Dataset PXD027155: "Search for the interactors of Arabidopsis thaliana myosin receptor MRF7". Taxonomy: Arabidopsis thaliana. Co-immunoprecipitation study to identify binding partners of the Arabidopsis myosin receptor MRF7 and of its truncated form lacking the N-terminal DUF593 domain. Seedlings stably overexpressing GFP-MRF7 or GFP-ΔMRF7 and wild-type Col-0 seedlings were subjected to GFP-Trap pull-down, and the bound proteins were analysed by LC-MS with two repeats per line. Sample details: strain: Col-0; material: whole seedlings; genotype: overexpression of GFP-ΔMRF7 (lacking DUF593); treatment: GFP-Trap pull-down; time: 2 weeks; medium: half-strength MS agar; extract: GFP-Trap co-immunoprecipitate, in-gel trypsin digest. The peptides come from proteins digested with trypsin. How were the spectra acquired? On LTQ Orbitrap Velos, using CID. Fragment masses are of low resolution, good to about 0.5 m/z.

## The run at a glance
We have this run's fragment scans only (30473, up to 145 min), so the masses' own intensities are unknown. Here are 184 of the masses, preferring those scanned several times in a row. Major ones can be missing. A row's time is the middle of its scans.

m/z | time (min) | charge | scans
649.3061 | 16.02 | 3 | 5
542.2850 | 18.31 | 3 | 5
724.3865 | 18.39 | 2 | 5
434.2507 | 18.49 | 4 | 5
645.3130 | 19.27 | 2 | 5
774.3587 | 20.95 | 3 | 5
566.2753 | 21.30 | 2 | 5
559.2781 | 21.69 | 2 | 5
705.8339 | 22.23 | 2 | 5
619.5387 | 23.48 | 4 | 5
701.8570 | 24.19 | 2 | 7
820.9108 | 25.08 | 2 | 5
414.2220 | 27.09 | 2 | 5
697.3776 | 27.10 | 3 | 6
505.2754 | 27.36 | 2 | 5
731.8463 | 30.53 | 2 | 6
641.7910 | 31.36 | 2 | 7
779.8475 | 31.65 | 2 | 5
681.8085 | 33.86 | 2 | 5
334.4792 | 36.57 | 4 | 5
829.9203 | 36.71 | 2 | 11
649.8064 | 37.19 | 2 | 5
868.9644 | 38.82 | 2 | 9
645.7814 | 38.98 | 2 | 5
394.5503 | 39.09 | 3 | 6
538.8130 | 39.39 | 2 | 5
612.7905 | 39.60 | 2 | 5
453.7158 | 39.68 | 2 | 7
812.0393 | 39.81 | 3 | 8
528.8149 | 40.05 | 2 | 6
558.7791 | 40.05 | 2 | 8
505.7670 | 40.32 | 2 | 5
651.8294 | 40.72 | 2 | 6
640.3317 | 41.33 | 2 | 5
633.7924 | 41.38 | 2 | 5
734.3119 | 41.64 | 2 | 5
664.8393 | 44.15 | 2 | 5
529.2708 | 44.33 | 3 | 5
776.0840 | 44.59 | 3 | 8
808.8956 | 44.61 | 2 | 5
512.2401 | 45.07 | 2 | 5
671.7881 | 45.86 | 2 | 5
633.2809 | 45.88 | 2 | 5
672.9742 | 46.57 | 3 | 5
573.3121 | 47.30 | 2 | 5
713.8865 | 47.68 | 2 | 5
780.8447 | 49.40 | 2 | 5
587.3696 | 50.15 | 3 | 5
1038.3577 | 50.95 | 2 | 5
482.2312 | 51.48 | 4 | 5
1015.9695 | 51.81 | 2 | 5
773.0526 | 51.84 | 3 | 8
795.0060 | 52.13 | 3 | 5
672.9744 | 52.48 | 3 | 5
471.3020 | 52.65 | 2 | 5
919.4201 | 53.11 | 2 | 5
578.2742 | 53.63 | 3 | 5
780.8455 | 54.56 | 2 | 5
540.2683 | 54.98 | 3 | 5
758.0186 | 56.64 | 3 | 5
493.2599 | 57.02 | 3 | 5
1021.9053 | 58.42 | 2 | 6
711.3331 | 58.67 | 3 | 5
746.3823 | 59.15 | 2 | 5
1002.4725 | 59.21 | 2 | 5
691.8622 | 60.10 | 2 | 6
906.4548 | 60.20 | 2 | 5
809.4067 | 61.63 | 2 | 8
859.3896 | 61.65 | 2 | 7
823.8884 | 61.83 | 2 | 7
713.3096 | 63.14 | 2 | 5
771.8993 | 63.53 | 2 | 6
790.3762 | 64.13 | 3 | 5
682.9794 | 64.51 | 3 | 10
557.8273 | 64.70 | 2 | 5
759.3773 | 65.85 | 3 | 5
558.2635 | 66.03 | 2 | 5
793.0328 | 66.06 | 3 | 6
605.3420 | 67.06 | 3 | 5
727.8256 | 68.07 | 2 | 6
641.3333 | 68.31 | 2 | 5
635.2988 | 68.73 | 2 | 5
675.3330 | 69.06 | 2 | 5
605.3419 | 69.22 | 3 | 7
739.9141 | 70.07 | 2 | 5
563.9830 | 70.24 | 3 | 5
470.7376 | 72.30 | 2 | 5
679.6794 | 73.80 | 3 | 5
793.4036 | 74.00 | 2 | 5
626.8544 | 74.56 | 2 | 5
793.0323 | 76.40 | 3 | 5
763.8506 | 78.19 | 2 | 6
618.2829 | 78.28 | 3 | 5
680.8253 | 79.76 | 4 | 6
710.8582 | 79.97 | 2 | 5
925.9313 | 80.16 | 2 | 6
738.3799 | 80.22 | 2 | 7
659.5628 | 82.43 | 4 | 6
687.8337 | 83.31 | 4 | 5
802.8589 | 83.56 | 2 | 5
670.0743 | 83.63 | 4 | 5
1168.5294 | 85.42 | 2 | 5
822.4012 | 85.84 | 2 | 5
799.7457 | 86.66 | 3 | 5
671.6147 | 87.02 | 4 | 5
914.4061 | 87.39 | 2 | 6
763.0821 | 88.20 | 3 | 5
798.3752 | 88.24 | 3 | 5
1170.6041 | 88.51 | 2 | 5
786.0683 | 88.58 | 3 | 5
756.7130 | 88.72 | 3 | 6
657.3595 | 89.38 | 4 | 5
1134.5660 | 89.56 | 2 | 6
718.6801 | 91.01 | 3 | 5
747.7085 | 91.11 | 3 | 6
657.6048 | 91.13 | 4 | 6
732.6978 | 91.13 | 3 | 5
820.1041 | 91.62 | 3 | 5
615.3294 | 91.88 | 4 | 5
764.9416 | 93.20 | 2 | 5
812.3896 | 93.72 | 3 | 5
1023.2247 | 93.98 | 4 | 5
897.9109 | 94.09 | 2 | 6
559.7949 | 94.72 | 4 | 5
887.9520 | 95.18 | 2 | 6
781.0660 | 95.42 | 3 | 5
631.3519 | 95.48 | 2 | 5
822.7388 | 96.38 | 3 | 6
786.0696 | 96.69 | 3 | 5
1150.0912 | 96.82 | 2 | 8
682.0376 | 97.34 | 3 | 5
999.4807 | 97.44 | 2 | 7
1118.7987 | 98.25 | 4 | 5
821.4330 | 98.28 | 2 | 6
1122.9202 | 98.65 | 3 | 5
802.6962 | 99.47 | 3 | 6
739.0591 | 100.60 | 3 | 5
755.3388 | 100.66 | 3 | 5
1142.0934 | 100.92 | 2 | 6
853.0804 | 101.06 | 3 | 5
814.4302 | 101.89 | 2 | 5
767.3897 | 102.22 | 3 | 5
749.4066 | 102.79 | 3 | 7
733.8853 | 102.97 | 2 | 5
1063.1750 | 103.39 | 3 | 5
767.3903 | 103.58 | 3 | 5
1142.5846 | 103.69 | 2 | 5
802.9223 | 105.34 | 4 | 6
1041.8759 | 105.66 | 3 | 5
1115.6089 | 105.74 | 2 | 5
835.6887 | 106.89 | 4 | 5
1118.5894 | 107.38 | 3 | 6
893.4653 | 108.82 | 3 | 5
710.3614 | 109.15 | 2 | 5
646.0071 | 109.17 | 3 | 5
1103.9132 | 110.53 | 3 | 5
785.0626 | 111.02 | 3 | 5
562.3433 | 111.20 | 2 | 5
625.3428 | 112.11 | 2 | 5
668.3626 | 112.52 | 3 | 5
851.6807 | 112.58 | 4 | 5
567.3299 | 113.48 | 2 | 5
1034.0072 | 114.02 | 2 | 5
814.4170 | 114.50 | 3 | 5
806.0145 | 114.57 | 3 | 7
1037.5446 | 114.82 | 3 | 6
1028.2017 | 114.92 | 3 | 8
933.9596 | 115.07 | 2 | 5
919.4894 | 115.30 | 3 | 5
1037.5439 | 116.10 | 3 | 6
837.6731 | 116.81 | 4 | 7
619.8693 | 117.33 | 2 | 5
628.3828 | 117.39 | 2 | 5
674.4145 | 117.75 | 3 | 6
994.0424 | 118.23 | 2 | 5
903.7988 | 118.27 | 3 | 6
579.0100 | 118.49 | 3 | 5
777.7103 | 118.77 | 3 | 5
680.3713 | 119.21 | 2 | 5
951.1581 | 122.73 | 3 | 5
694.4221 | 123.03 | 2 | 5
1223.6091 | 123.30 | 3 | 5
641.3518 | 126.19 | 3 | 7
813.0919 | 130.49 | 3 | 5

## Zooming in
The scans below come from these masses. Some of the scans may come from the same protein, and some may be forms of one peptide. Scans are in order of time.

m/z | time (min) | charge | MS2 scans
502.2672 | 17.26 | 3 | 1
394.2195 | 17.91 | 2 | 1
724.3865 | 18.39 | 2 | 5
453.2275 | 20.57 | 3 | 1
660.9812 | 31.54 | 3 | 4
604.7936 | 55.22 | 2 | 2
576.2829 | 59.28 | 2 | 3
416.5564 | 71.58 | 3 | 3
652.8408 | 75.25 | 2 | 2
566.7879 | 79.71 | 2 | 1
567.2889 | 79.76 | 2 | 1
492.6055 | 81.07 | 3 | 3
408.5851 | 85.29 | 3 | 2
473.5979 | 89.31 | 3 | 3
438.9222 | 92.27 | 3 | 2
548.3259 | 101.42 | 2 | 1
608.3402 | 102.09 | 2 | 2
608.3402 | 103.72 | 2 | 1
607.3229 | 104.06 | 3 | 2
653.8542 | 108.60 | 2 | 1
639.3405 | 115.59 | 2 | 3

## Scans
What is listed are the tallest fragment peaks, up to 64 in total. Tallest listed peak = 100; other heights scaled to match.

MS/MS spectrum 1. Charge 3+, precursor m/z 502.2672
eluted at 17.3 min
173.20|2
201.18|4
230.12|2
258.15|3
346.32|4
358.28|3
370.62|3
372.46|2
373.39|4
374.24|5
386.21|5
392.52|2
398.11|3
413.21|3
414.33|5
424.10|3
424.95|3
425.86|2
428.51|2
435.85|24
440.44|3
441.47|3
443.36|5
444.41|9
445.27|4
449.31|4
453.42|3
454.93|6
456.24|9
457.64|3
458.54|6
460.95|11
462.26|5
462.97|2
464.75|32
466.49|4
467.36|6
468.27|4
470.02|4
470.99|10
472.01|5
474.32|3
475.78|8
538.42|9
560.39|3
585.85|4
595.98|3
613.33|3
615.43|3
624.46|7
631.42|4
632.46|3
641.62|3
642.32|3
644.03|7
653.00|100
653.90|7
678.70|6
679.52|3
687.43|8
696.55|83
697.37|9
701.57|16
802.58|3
Best hit: LSGGDHIH(cam)AGTVVGK (65%) / LSGGDH(cam)IHAGTVVGK (5%)
These differ only in where the modification sits.
From: Ribulose bisphosphate carboxylase large chain (rbcL, O03042), if the peptide is right
Labelled peaks (top candidate):
m/z 653.00: y13(2+)
m/z 696.55: y14(2+)
m/z 464.75: y14(3+)
m/z 435.85: y13(3+)
m/z 460.95: y9-H2O(2+)
m/z 538.42: y10(2+)
m/z 687.43: y14-H2O(2+)
m/z 631.42: y7
m/z 201.18: b2
m/z 258.15: b3
m/z 560.39: y6
m/z 230.12: a3

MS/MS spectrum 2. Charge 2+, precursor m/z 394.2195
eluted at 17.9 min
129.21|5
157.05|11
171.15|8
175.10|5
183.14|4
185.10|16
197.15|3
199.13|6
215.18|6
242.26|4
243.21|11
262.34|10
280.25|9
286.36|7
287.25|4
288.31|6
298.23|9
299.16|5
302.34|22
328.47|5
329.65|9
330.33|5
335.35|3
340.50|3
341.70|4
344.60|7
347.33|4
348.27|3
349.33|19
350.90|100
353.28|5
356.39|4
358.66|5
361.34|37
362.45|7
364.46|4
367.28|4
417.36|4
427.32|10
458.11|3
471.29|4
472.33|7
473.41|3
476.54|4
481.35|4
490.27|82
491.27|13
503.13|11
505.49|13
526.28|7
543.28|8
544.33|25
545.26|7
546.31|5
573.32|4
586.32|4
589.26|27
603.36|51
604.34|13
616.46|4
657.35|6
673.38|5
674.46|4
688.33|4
Best hit: SPIEVSR (99%)
From: Toll/interleukin-1 receptor-like protein (TIR, Q9SSN3)
Labelled peaks:
m/z 350.90: y6(2+)
m/z 490.27: y4
m/z 603.36: y5
m/z 361.34: y3
m/z 302.34: y5(2+)
m/z 185.10: b2
m/z 604.34: y5 13C
m/z 491.27: y4 13C
m/z 157.05: a2 or y1-H2O
m/z 262.34: y2
m/z 427.32: b4
m/z 298.23: b3
m/z 280.25: b3-H2O
m/z 362.45: y3 13C
m/z 526.28: b5
m/z 472.33: y4-H2O
m/z 175.10: y1
m/z 586.32: y5-NH3

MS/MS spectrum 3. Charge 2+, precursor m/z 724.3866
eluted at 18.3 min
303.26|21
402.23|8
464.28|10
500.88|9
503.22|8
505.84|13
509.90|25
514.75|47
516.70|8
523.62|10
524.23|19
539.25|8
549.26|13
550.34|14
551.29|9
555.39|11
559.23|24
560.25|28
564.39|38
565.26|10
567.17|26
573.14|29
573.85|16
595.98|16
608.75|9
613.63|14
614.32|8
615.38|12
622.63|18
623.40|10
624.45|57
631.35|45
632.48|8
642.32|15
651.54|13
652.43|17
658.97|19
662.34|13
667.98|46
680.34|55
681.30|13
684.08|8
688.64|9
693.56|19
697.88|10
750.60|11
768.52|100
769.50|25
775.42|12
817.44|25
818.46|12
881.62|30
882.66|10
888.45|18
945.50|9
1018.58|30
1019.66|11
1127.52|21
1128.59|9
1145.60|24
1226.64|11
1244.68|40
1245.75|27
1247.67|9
Best hit: LSGGDHIHAGTVVGK (99%)
From: Ribulose bisphosphate carboxylase large chain (rbcL, O03042)
Labelled peaks:
m/z 768.52: y8
m/z 624.45: y13(2+)
m/z 680.34: b7
m/z 667.98: y14(2+)
m/z 631.35: y7
m/z 1244.68: b13
m/z 1018.58: y10
m/z 881.62: y9
m/z 560.25: y6
m/z 1245.75: b13 13C
m/z 817.44: b8
m/z 509.90: y10(2+)
m/z 769.50: y8 13C
m/z 1145.60: b12
m/z 1127.52: b12-H2O
m/z 303.26: y3
m/z 888.45: b9
m/z 595.98: y12(2+)
m/z 651.54: b14(2+)
m/z 549.26: b6-H2O
m/z 662.34: b7-H2O
m/z 681.30: b7 13C
m/z 818.46: b8 13C
m/z 1019.66: y10 13C
m/z 1226.64: b13-H2O
m/z 882.66: y9 13C
m/z 945.50: b10
m/z 1128.59: b12-H2O 13C
m/z 1247.67: y13
m/z 402.23: y4 or a5
m/z 632.48: y7 13C
m/z 539.25: a6
m/z 503.22: y5

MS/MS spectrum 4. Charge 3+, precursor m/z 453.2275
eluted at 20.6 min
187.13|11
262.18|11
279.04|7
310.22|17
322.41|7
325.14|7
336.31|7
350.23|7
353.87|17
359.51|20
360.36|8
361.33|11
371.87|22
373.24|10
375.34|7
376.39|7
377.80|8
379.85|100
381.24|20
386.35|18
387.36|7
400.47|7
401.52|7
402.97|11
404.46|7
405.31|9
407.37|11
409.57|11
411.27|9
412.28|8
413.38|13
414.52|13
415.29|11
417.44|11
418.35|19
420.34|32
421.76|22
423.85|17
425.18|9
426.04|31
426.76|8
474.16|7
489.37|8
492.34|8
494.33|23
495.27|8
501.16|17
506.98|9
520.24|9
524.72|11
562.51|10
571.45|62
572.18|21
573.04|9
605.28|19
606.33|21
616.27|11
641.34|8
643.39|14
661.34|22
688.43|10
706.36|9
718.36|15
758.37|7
Best hit: KTAAEDTM(ox)LAYK (50%) / KTAAEDTM(ox)IAYK (50%)
Mass alone cannot separate the I and L versions.
From: 14-3-3-like protein G-BOX factor 14 kappa (GRF8, P48348) (or a close relative)
Labelled peaks (top candidate):
m/z 420.34: y7-H2O(2+)
m/z 494.33: y4
m/z 371.87: y6(2+)
m/z 606.33: b11(2+) or y11-H2O(2+)
m/z 381.24: y3
m/z 310.22: y2
m/z 423.85: b8-H2O(2+)
m/z 616.27: b6
m/z 524.72: b10(2+)
m/z 641.34: y5
m/z 489.37: b9(2+)
m/z 495.27: y4 13C
m/z 350.23: b7-H2O(2+)

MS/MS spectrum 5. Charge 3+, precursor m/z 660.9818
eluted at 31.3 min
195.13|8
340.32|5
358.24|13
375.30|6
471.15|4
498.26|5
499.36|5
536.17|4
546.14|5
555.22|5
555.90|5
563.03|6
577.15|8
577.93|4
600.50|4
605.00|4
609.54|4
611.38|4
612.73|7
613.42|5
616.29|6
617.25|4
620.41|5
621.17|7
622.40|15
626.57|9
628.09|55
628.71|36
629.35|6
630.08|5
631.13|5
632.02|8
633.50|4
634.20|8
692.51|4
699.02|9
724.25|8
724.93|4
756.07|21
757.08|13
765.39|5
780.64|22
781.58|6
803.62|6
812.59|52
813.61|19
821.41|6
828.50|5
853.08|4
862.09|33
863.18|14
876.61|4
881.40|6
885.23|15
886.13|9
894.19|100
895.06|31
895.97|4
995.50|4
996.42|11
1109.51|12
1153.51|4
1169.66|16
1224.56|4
Best hit: no confident match

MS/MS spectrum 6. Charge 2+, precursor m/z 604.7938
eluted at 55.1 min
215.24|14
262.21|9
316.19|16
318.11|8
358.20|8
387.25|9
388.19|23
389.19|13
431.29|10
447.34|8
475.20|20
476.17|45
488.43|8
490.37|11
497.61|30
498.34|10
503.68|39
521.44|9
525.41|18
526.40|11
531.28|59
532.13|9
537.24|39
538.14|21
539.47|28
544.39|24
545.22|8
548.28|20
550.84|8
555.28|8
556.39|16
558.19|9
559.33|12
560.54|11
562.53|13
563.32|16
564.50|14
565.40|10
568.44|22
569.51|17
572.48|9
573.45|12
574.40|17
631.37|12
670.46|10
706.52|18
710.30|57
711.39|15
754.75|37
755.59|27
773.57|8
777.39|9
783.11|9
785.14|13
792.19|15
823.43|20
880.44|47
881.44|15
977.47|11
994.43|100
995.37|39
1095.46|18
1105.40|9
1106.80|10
Best hit: ITNGLD(cam)FEDK (70%)
From: Chlorophyll a-b binding protein CP26, chloroplastic (LHCB5, Q9XF89), if the peptide is right
Labelled peaks:
m/z 994.43: y8
m/z 710.30: y5
m/z 880.44: y7
m/z 995.37: y8 13C
m/z 497.61: y8(2+)
m/z 548.28: y9(2+)
m/z 823.43: y6
m/z 1095.46: y9
m/z 711.39: y5 13C
m/z 881.44: y7 13C
m/z 215.24: b2
m/z 262.21: y2
m/z 358.20: a4

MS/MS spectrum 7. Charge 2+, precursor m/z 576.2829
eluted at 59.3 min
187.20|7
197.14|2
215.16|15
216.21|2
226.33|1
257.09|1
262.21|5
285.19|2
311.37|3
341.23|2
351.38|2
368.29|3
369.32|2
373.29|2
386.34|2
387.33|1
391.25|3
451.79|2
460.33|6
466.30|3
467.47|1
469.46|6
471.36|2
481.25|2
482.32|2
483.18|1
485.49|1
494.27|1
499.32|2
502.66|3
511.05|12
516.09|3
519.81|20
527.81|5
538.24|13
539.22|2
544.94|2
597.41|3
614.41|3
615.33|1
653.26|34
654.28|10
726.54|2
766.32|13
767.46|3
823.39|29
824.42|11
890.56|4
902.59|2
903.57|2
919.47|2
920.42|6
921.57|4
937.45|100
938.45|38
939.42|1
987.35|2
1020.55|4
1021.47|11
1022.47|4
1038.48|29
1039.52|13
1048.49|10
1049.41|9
Best hit: ITNGLDFEDK (99%)
From: Chlorophyll a-b binding protein CP26, chloroplastic (LHCB5, Q9XF89)
Labelled peaks:
m/z 937.45: y8
m/z 938.45: y8 13C
m/z 653.26: y5
m/z 1038.48: y9
m/z 823.39: y7
m/z 519.81: y9(2+)
m/z 215.16: b2
m/z 538.24: y4
m/z 1039.52: y9 13C
m/z 766.32: y6
m/z 1021.47: y9-NH3
m/z 824.42: y7 13C
m/z 654.28: y5 13C
m/z 187.20: a2
m/z 469.46: y8(2+)
m/z 920.42: y8-NH3
m/z 262.21: y2
m/z 1022.47: y9-NH3 13C
m/z 921.57: y8-NH3 13C
m/z 1020.55: y9-H2O
m/z 890.56: b8
m/z 391.25: y3
m/z 597.41: b6-NH3
m/z 614.41: b6
m/z 767.46: y6 13C
m/z 368.29: b4-H2O
m/z 386.34: b4
m/z 481.25: b5-H2O
m/z 539.22: y4 13C
m/z 499.32: b5
m/z 615.33: b6 13C

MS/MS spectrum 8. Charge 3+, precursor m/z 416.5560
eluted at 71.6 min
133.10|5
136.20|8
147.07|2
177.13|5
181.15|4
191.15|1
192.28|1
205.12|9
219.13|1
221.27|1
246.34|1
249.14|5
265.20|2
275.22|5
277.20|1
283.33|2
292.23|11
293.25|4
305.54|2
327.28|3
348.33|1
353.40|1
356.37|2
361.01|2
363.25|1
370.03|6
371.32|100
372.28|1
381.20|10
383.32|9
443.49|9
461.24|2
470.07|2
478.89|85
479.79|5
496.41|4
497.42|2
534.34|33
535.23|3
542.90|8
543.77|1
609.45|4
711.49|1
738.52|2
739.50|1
Best hit: YQAFELIHAR (99%)
From: Chlorophyll a-b binding protein CP26, chloroplastic (LHCB5, Q9XF89)
Labelled peaks:
m/z 478.89: y8(2+)
m/z 292.23: b2
m/z 443.49: y7(2+)
m/z 383.32: y3
m/z 542.90: y9(2+)
m/z 370.03: y6(2+)
m/z 275.22: b2-NH3
m/z 496.41: y4
m/z 609.45: y5
m/z 738.52: y6
m/z 497.42: y4 13C
m/z 739.50: y6 13C

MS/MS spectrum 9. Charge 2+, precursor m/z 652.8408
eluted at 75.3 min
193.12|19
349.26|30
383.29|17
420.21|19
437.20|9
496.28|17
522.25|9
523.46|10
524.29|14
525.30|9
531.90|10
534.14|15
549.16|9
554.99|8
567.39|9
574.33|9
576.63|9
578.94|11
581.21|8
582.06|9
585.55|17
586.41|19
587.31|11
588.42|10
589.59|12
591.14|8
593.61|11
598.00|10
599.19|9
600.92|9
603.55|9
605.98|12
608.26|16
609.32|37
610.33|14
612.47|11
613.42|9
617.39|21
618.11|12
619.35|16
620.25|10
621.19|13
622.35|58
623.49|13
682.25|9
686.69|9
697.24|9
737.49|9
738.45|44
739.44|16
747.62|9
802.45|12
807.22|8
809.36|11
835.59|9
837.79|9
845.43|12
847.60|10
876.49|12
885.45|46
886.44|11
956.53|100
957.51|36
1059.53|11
Compared with scan 8, the neutral mass is about 57.02 Da heavier. Shared peaks include scan 8's y3, y4, y5 and y6. Shifted by that mass: that scan's b2 to 349.26.
Best hit: (cam)-YQAFELIHAR (65%)
From: Chlorophyll a-b binding protein CP26, chloroplastic (LHCB5, Q9XF89), if the peptide is right
Labelled peaks:
m/z 956.53: y8
m/z 885.45: y7
m/z 738.45: y6
m/z 609.32: y5
m/z 957.51: y8 13C
m/z 349.26: b2
m/z 420.21: b3
m/z 193.12: a1
m/z 496.28: y4
m/z 383.29: y3
m/z 739.44: y6 13C
m/z 610.33: y5 13C
m/z 1059.53: b8
m/z 886.44: y7 13C
m/z 809.36: b6
m/z 549.16: b4-H2O
m/z 567.39: b4

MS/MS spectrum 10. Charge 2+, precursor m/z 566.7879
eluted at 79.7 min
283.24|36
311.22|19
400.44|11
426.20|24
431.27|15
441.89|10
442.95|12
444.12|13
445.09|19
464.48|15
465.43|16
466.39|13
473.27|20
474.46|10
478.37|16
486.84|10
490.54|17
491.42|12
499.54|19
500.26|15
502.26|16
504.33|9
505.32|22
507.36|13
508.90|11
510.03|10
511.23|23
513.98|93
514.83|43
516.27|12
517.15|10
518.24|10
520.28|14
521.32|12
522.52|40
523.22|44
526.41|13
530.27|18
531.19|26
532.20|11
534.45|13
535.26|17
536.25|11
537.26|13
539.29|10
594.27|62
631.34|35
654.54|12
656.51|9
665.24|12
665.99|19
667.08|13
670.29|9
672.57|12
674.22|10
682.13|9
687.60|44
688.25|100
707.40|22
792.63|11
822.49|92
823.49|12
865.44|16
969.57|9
Best hit: YFDIYVQGK (98%)
From: Probable leucine-rich repeat receptor-like serine/threonine-protein kinase At3g14840 (LRR-RLK, C0LGN2)
Labelled peaks:
m/z 822.49: y7
m/z 594.27: y5
m/z 283.24: a2
m/z 426.20: b3
m/z 707.40: y6
m/z 311.22: b2
m/z 431.27: y4
m/z 823.49: y7 13C
m/z 539.29: b4
m/z 969.57: y8

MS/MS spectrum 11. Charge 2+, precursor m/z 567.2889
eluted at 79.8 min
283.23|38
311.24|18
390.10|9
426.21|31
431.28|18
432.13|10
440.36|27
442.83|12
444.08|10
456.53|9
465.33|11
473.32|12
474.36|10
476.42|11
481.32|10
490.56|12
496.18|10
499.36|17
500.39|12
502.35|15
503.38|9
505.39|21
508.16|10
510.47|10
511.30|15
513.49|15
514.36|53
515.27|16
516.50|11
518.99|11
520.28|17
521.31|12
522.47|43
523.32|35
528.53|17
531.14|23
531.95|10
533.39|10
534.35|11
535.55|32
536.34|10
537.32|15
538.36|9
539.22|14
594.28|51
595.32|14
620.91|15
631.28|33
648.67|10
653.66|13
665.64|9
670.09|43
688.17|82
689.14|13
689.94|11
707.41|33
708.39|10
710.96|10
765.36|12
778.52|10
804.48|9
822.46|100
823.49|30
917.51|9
Best hit: YFDIYVQGK selected as M+1 (98%)
From: Probable leucine-rich repeat receptor-like serine/threonine-protein kinase At3g14840 (LRR-RLK, C0LGN2)
Labelled peaks:
m/z 822.46: y7
m/z 594.28: y5
m/z 283.23: a2
m/z 707.41: y6
m/z 426.21: b3
m/z 823.49: y7 13C
m/z 431.28: y4
m/z 311.24: b2
m/z 539.22: b4
m/z 595.32: y5 13C
m/z 708.39: y6 13C
m/z 804.48: y7-H2O

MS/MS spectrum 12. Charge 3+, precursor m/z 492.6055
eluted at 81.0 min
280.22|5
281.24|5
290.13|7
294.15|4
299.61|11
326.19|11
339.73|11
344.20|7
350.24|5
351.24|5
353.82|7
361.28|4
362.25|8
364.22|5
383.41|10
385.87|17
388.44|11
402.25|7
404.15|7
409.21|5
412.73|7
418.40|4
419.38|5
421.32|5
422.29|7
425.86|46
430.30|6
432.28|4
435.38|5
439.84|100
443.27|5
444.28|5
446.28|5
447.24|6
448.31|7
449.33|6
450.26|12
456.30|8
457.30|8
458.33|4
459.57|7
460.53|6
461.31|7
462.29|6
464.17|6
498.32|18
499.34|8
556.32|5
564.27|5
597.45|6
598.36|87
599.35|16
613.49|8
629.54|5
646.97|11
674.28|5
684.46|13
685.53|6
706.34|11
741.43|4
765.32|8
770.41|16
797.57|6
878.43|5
Best hit: LHPGGPFD(cam)PLGLAK (90%)
From: Chlorophyll a-b binding protein CP26, chloroplastic (LHCB5, Q9XF89)
Labelled peaks:
m/z 439.84: b8(2+)
m/z 598.36: y6
m/z 385.87: y7(2+)
m/z 770.41: y7
m/z 599.35: y6 13C
m/z 450.26: y8-H2O(2+)
m/z 706.34: b7
m/z 299.61: y6(2+)
m/z 388.44: y4
m/z 878.43: b8

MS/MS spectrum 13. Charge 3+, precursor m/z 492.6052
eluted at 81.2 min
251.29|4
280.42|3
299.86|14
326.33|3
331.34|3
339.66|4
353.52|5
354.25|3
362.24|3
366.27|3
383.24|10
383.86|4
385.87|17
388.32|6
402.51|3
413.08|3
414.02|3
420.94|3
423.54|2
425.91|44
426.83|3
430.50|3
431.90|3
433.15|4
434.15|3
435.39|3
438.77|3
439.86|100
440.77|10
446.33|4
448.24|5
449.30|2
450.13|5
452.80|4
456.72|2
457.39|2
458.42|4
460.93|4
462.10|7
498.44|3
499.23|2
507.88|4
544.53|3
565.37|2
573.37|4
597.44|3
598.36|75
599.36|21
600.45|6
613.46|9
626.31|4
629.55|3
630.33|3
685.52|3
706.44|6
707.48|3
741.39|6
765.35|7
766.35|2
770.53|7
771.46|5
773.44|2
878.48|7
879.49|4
The same precursor as scan 12 and at about the same time. Shared peaks include that scan's b7, b8, b8(2+), y4, y6, y6(2+), y7 and y7(2+).
Best hit: LHPGGPFD(cam)PLGLAK (90%)
From: Chlorophyll a-b binding protein CP26, chloroplastic (LHCB5, Q9XF89)
Labelled peaks:
m/z 439.86: b8(2+)
m/z 598.36: y6
m/z 599.36: y6 13C
m/z 385.87: y7(2+)
m/z 299.86: y6(2+)
m/z 613.46: y12(2+)
m/z 878.48: b8
m/z 770.53: y7
m/z 706.44: b7
m/z 388.32: y4
m/z 879.49: b8 13C
m/z 573.37: b11(2+)
m/z 507.88: y9(2+)
m/z 707.48: b7 13C
m/z 331.34: y3

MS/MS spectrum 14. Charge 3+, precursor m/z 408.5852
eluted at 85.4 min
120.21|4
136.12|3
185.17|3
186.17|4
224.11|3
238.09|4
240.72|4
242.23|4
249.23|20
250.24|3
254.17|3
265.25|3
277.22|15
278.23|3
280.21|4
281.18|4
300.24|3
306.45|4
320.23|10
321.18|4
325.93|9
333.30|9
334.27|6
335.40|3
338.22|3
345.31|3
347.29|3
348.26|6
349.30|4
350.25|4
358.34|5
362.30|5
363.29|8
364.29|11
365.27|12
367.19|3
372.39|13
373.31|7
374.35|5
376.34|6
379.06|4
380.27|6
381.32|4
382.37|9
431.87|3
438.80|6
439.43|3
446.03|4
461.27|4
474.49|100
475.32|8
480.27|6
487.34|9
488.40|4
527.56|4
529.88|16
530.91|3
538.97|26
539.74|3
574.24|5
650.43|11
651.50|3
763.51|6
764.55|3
Best hit: FEAIIYVLKK (99%)
From: Elongation factor Tu, chloroplastic (TUFA, P17745)
Labelled peaks:
m/z 474.49: y8(2+)
m/z 538.97: y9(2+)
m/z 249.23: a2
m/z 529.88: y9-H2O(2+)
m/z 277.22: b2
m/z 650.43: y5
m/z 320.23: a3
m/z 325.93: y5(2+)
m/z 487.34: y4
m/z 382.37: y6(2+)
m/z 763.51: y6
m/z 348.26: b3
m/z 574.24: b5
m/z 461.27: b4
m/z 651.50: y5 13C
m/z 764.55: y6 13C
m/z 136.12: immonium Y

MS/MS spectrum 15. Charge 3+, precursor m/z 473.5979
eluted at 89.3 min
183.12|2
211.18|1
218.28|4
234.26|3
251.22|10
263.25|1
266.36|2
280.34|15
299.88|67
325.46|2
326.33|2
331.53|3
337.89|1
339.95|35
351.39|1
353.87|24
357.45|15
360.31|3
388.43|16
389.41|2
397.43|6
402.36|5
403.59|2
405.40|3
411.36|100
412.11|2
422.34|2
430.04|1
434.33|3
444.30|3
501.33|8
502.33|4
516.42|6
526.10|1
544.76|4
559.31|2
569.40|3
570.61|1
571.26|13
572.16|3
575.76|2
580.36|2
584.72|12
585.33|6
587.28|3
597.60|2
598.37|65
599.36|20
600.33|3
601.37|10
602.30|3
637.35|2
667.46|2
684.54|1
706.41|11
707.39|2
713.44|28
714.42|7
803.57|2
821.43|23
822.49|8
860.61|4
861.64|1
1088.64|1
Against scan 13, this peptide measures about 57.02 Da lighter. Recurring here: that scan's b7, y4, y6 and y6(2+). Shifted by that mass, divided by the ion's charge: scan 13's b8 to 821.43, b8(2+) to 411.36, b11(2+) to 544.76, y7 to 713.44, y7(2+) to 357.45.
Best hit: LHPGGPFDPLGLAK (99%)
From: Chlorophyll a-b binding protein CP26, chloroplastic (LHCB5, Q9XF89)
Labelled peaks:
m/z 411.36: b8(2+)
m/z 299.88: y6(2+)
m/z 598.37: y6
m/z 713.44: y7
m/z 353.87: b7(2+)
m/z 821.43: b8
m/z 599.36: y6 13C
m/z 388.43: y4
m/z 357.45: y7(2+)
m/z 280.34: b6(2+)
m/z 584.72: y12(2+)
m/z 706.41: b7
m/z 601.37: b12(2+)
m/z 251.22: b2
m/z 501.33: y5
m/z 822.49: b8 13C
m/z 714.42: y7 13C
m/z 516.42: b10(2+)
m/z 402.36: b8-H2O(2+)
m/z 860.61: y8
m/z 544.76: b11(2+)
m/z 218.28: y2
m/z 434.33: a5
m/z 405.40: b4
m/z 444.30: b5-H2O
m/z 707.39: b7 13C
m/z 389.41: y4 13C
m/z 861.64: y8 13C

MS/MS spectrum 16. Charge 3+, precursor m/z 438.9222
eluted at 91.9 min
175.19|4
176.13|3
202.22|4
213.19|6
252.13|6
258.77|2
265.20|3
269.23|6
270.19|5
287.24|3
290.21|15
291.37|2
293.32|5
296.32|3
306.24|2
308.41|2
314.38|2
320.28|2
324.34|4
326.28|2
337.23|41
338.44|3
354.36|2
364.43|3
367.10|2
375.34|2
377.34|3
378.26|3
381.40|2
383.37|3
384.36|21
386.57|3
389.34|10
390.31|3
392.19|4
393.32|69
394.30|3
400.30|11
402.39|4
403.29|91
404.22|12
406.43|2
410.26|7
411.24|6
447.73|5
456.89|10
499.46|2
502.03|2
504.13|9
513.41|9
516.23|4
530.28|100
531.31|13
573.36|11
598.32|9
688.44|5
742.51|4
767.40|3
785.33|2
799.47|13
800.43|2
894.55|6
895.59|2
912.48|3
Best hit: RIFLPDGLLDR (99%)
From: Chlorophyll a-b binding protein CP26, chloroplastic (LHCB5, Q9XF89)
Labelled peaks:
m/z 530.28: b4
m/z 403.29: y3
m/z 393.32: y7(2+)
m/z 384.36: y7-H2O(2+)
m/z 290.21: y2
m/z 531.31: b4 13C
m/z 799.47: b7
m/z 404.22: y3 13C
m/z 400.30: b7(2+) or b3-NH3
m/z 573.36: y5
m/z 456.89: b8(2+)
m/z 389.34: a3
m/z 513.41: b9(2+) or b4-NH3
m/z 894.55: b8-H2O
m/z 688.44: y6
m/z 742.51: b6
m/z 175.19: y1
m/z 912.48: b8
m/z 287.24: y5(2+)
m/z 895.59: b8-H2O 13C
m/z 800.43: b7 13C

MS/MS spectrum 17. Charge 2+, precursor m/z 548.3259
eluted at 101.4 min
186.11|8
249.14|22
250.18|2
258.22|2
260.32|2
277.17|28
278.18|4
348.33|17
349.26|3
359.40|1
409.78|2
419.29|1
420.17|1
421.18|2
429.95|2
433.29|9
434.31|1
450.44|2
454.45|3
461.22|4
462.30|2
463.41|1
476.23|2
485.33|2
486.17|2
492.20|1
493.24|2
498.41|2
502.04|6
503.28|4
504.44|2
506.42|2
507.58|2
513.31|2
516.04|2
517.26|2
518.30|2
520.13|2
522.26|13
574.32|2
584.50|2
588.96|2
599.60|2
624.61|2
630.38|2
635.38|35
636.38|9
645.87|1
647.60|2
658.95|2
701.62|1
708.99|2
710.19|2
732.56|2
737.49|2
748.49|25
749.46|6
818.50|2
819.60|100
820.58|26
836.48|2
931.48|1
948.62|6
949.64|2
Relative to scan 14, the neutral mass is about 128.10 Da lighter. The peaks in common include scan 14's b2, b3, b4 and b5. Moved by the same mass: scan 14's y5 to 522.26 (y4 here), y6 to 635.38 (y5 here).
Best hit: FEAIIYVLK (99%)
From: Elongation factor Tu, chloroplastic (TUFA, P17745)
Labelled peaks:
m/z 819.60: y7
m/z 635.38: y5
m/z 277.17: b2
m/z 820.58: y7 13C
m/z 748.49: y6
m/z 249.14: a2
m/z 348.33: b3
m/z 522.26: y4
m/z 636.38: y5 13C
m/z 433.29: a4
m/z 948.62: y8
m/z 749.46: y6 13C
m/z 461.22: b4
m/z 260.32: y2
m/z 574.32: b5

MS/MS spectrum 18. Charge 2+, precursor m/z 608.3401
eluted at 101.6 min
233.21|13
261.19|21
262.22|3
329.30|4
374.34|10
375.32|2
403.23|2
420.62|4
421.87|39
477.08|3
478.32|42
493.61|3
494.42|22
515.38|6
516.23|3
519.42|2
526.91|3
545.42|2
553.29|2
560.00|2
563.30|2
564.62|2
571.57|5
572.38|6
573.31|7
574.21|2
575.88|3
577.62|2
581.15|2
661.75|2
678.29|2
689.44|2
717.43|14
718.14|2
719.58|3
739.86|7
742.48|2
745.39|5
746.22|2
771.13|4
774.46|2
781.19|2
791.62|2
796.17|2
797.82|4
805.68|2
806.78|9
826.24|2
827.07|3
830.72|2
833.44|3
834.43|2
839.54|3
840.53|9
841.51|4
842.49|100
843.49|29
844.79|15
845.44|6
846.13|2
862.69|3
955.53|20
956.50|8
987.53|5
Best hit: IFLPD(cam)GLLDR (90%)
From: Chlorophyll a-b binding protein CP26, chloroplastic (LHCB5, Q9XF89)
Labelled peaks:
m/z 842.49: y7
m/z 478.32: y8(2+)
m/z 421.87: y7(2+)
m/z 843.49: y7 13C
m/z 261.19: b2
m/z 955.53: y8
m/z 233.21: a2
m/z 374.34: b3
m/z 956.50: y8 13C
m/z 573.31: y5
m/z 745.39: y6
m/z 375.32: b3 13C
m/z 403.23: y3
m/z 746.22: y6 13C
m/z 574.21: y5 13C

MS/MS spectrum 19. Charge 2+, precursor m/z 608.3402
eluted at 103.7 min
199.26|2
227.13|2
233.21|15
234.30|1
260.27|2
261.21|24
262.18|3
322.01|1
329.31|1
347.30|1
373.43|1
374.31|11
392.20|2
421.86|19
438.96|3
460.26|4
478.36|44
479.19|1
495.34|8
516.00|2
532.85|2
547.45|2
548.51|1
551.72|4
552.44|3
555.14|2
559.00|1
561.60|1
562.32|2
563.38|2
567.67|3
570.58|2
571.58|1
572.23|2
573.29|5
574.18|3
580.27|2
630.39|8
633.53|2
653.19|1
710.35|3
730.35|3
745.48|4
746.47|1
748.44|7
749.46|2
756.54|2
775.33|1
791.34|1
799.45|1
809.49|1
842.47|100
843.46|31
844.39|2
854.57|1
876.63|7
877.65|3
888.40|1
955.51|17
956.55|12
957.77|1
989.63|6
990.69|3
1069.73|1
The same precursor as scan 18, but 2 min later. A modification may sit on another residue here, which would move the fragments between the two sites. Shared peaks include scan 18's b2, b3, y6, y7, y7(2+), y8 and y8(2+).
Best hit: IFLPDGLLD(cam)R (75%)
From: Chlorophyll a-b binding protein CP26, chloroplastic (LHCB5, Q9XF89), if the peptide is right
Labelled peaks:
m/z 842.47: y7
m/z 478.36: y8(2+)
m/z 843.46: y7 13C
m/z 261.21: b2
m/z 421.86: y7(2+)
m/z 955.51: y8
m/z 233.21: a2
m/z 956.55: y8 13C
m/z 374.31: b3
m/z 630.39: y5
m/z 573.29: y4
m/z 460.26: y3
m/z 745.48: y6
m/z 574.18: y4 13C
m/z 756.54: b7
m/z 746.47: y6 13C

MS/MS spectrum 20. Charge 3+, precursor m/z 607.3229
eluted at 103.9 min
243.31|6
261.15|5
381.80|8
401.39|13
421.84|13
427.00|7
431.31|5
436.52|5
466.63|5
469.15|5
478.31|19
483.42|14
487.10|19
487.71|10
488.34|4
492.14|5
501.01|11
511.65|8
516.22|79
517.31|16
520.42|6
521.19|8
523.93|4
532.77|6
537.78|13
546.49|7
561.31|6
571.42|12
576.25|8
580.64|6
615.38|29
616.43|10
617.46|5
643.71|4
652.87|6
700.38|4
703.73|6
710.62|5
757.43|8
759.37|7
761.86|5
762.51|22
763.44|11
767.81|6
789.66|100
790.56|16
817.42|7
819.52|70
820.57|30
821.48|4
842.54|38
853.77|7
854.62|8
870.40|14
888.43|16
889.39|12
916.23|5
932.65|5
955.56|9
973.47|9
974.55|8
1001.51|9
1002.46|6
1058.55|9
Best hit: LEGDRESTLGFVDLLR (99%)
From: Ribulose bisphosphate carboxylase large chain (rbcL, O03042)
Labelled peaks:
m/z 789.66: y14(2+)
m/z 516.22: y4
m/z 819.52: y7
m/z 820.57: y7 13C
m/z 615.38: y5
m/z 762.51: y6
m/z 888.43: b8
m/z 870.40: b8-H2O
m/z 401.39: y3
m/z 571.42: b5
m/z 763.44: y6 13C
m/z 616.43: y5 13C
m/z 1058.55: b10
m/z 1001.51: b9
m/z 381.80: y6(2+)
m/z 759.37: a7
m/z 243.31: b2
m/z 652.87: b12(2+)
m/z 1002.46: b9 13C
m/z 710.62: b13(2+)
m/z 932.65: y8
m/z 700.38: b6

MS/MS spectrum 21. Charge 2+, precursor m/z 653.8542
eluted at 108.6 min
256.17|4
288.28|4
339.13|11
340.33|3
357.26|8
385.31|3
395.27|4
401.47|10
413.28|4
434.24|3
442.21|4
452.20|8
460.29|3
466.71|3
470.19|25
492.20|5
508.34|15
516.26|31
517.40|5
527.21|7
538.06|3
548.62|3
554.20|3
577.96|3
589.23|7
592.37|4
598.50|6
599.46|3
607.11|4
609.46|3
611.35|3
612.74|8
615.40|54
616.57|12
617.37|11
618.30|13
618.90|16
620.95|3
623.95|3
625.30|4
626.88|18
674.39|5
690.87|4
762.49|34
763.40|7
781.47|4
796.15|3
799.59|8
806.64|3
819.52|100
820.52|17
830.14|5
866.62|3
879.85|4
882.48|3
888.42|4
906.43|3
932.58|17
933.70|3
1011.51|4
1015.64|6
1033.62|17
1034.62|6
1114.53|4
Best hit: E(cam)STLGFVDLLR (45%) / (cam)-ESTLGFVDLLR (25%)
These differ only in where the modification sits.
From: Ribulose bisphosphate carboxylase large chain (rbcL, O03042), if the peptide is right
Labelled peaks (top candidate):
m/z 819.52: y7
m/z 615.40: y5
m/z 762.49: y6
m/z 516.26: y4
m/z 470.19: b4-H2O
m/z 1033.62: y9
m/z 932.58: y8
m/z 820.52: y7 13C
m/z 508.34: y9-H2O(2+)
m/z 616.57: y5 13C
m/z 401.47: y7-H2O(2+) or y3
m/z 357.26: b3-H2O
m/z 527.21: b5-H2O
m/z 1015.64: y9-H2O
m/z 1034.62: y9 13C
m/z 674.39: b6-H2O
m/z 256.17: b2-H2O
m/z 1114.53: b10-H2O
m/z 288.28: y2
m/z 888.42: b8-H2O
m/z 460.29: a4
m/z 933.70: y8 13C
m/z 906.43: b8

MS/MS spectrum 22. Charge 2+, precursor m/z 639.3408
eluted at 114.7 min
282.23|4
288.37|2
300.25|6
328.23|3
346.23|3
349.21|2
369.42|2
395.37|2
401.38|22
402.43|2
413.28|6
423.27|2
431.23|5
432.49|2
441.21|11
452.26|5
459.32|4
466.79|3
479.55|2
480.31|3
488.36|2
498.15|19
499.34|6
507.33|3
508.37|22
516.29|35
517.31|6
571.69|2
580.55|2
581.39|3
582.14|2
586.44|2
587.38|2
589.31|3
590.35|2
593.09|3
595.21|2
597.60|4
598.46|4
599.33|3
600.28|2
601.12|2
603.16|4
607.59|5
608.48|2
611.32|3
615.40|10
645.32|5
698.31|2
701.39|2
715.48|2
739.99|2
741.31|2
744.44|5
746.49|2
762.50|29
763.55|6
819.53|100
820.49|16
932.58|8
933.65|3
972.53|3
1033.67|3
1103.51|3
Relative to scan 20, this peptide measures about 542.28 Da lighter. The peaks in common include scan 20's y3, y5, y6, y7 and y8. Shifted by that mass: scan 20's b8 to 346.23 (b3 here), b9 to 459.32 (b4 here).
Best hit: ES(fo)TLGFVDLLR (85%)
From: Ribulose bisphosphate carboxylase large chain (rbcL, O03042)
Labelled peaks:
m/z 819.53: y7
m/z 516.29: b5 or y4
m/z 762.50: y6
m/z 508.37: y9-H2O(2+)
m/z 401.38: y3
m/z 498.15: b5-H2O
m/z 820.49: y7 13C
m/z 441.21: b4-H2O
m/z 615.40: y5
m/z 932.58: y8
m/z 763.55: y6 13C
m/z 645.32: b6-H2O
m/z 431.23: a4
m/z 459.32: b4
m/z 346.23: b3
m/z 328.23: b3-H2O
m/z 972.53: b9-H2O
m/z 1033.67: y9
m/z 933.65: y8 13C
m/z 1103.51: b10
m/z 466.79: y8(2+)
m/z 288.37: y2
m/z 402.43: y3 13C

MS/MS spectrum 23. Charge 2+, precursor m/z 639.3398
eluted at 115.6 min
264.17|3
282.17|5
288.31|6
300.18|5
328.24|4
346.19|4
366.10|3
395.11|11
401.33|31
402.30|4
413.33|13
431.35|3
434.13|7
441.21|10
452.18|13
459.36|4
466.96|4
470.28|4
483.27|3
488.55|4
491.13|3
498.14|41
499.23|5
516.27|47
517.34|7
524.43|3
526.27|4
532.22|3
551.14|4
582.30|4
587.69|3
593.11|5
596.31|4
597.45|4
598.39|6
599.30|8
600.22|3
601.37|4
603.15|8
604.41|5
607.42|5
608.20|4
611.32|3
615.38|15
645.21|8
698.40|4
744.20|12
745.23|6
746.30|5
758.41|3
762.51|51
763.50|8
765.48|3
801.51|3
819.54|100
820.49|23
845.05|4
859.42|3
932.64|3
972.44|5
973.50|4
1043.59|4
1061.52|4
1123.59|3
The same precursor as scan 22. The peaks in common include that scan's b3, b4, y2, y3, y5, y6, y7 and y8.
Best hit: ES(fo)TLGFVDLLR (55%) / EST(fo)LGFVDLLR (35%)
These differ only in where the modification sits.
From: Ribulose bisphosphate carboxylase large chain (rbcL, O03042)
Labelled peaks (top candidate):
m/z 819.54: y7
m/z 762.51: y6
m/z 516.27: b5 or y4
m/z 401.33: y3
m/z 820.49: y7 13C
m/z 615.38: y5
m/z 441.21: b4-H2O
m/z 763.50: y6 13C
m/z 645.21: b6-H2O
m/z 598.39: y5-NH3
m/z 288.31: y2
m/z 972.44: b9-H2O
m/z 328.24: b3-H2O
m/z 346.19: b3
m/z 597.45: y5-H2O
m/z 402.30: y3 13C
m/z 973.50: b9-H2O 13C
m/z 459.36: b4
m/z 932.64: y8
m/z 801.51: y7-H2O
m/z 859.42: b8-H2O
m/z 431.35: a4

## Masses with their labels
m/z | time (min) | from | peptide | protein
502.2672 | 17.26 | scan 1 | LSGGDHIH(cam)AGTVVGK (uncertain) | rbcL, if the peptide is right
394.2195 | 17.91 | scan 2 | SPIEVSR | TIR
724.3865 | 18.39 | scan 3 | LSGGDHIHAGTVVGK | rbcL
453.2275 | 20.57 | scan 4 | KTAAEDTM(ox)LAYK (I or L uncertain) | GRF8 (or a close relative)
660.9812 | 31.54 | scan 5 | unassigned | -
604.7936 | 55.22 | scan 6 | ITNGLD(cam)FEDK (uncertain) | LHCB5, if the peptide is right
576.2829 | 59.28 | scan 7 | ITNGLDFEDK | LHCB5
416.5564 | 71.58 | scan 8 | YQAFELIHAR | LHCB5
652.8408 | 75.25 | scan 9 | (cam)-YQAFELIHAR (uncertain) | LHCB5, if the peptide is right
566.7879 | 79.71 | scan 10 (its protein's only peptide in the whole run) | YFDIYVQGK | LRR-RLK (rests on one peptide)
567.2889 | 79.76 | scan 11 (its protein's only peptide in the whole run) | YFDIYVQGK selected as M+1 | LRR-RLK (rests on one peptide)
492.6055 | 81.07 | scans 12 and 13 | LHPGGPFD(cam)PLGLAK | LHCB5
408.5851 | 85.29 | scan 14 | FEAIIYVLKK | TUFA
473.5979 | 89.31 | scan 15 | LHPGGPFDPLGLAK | LHCB5
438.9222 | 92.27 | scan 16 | RIFLPDGLLDR | LHCB5
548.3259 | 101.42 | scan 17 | FEAIIYVLK | TUFA
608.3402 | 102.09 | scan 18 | IFLPD(cam)GLLDR | LHCB5
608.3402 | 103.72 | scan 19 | IFLPDGLLD(cam)R (uncertain) | LHCB5, if the peptide is right
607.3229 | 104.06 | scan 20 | LEGDRESTLGFVDLLR | rbcL
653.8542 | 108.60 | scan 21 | E(cam)STLGFVDLLR (only a guess) | rbcL, if the peptide is right
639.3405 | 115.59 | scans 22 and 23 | ES(fo)TLGFVDLLR | rbcL

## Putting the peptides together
- Scans 3, 20, 22 and 23: 3 peptides of Ribulose bisphosphate carboxylase large chain (rbcL, O03042). These scans cover residues 320-350 of its 479 residues. Scans 1 and 21 may belong here too.
- Scans 7, 8, 12, 13, 15, 16 and 18: 5 peptides of Chlorophyll a-b binding protein CP26, chloroplastic (LHCB5, Q9XF89). These scans cover residues 68-78, 110-119 and 190-213 of its 280 residues. Scans 6, 9 and 19 may belong here too.
- Scans 14 and 17: 2 peptides of Elongation factor Tu, chloroplastic (TUFA, P17745). These scans cover residues 382-391 of its 476 residues.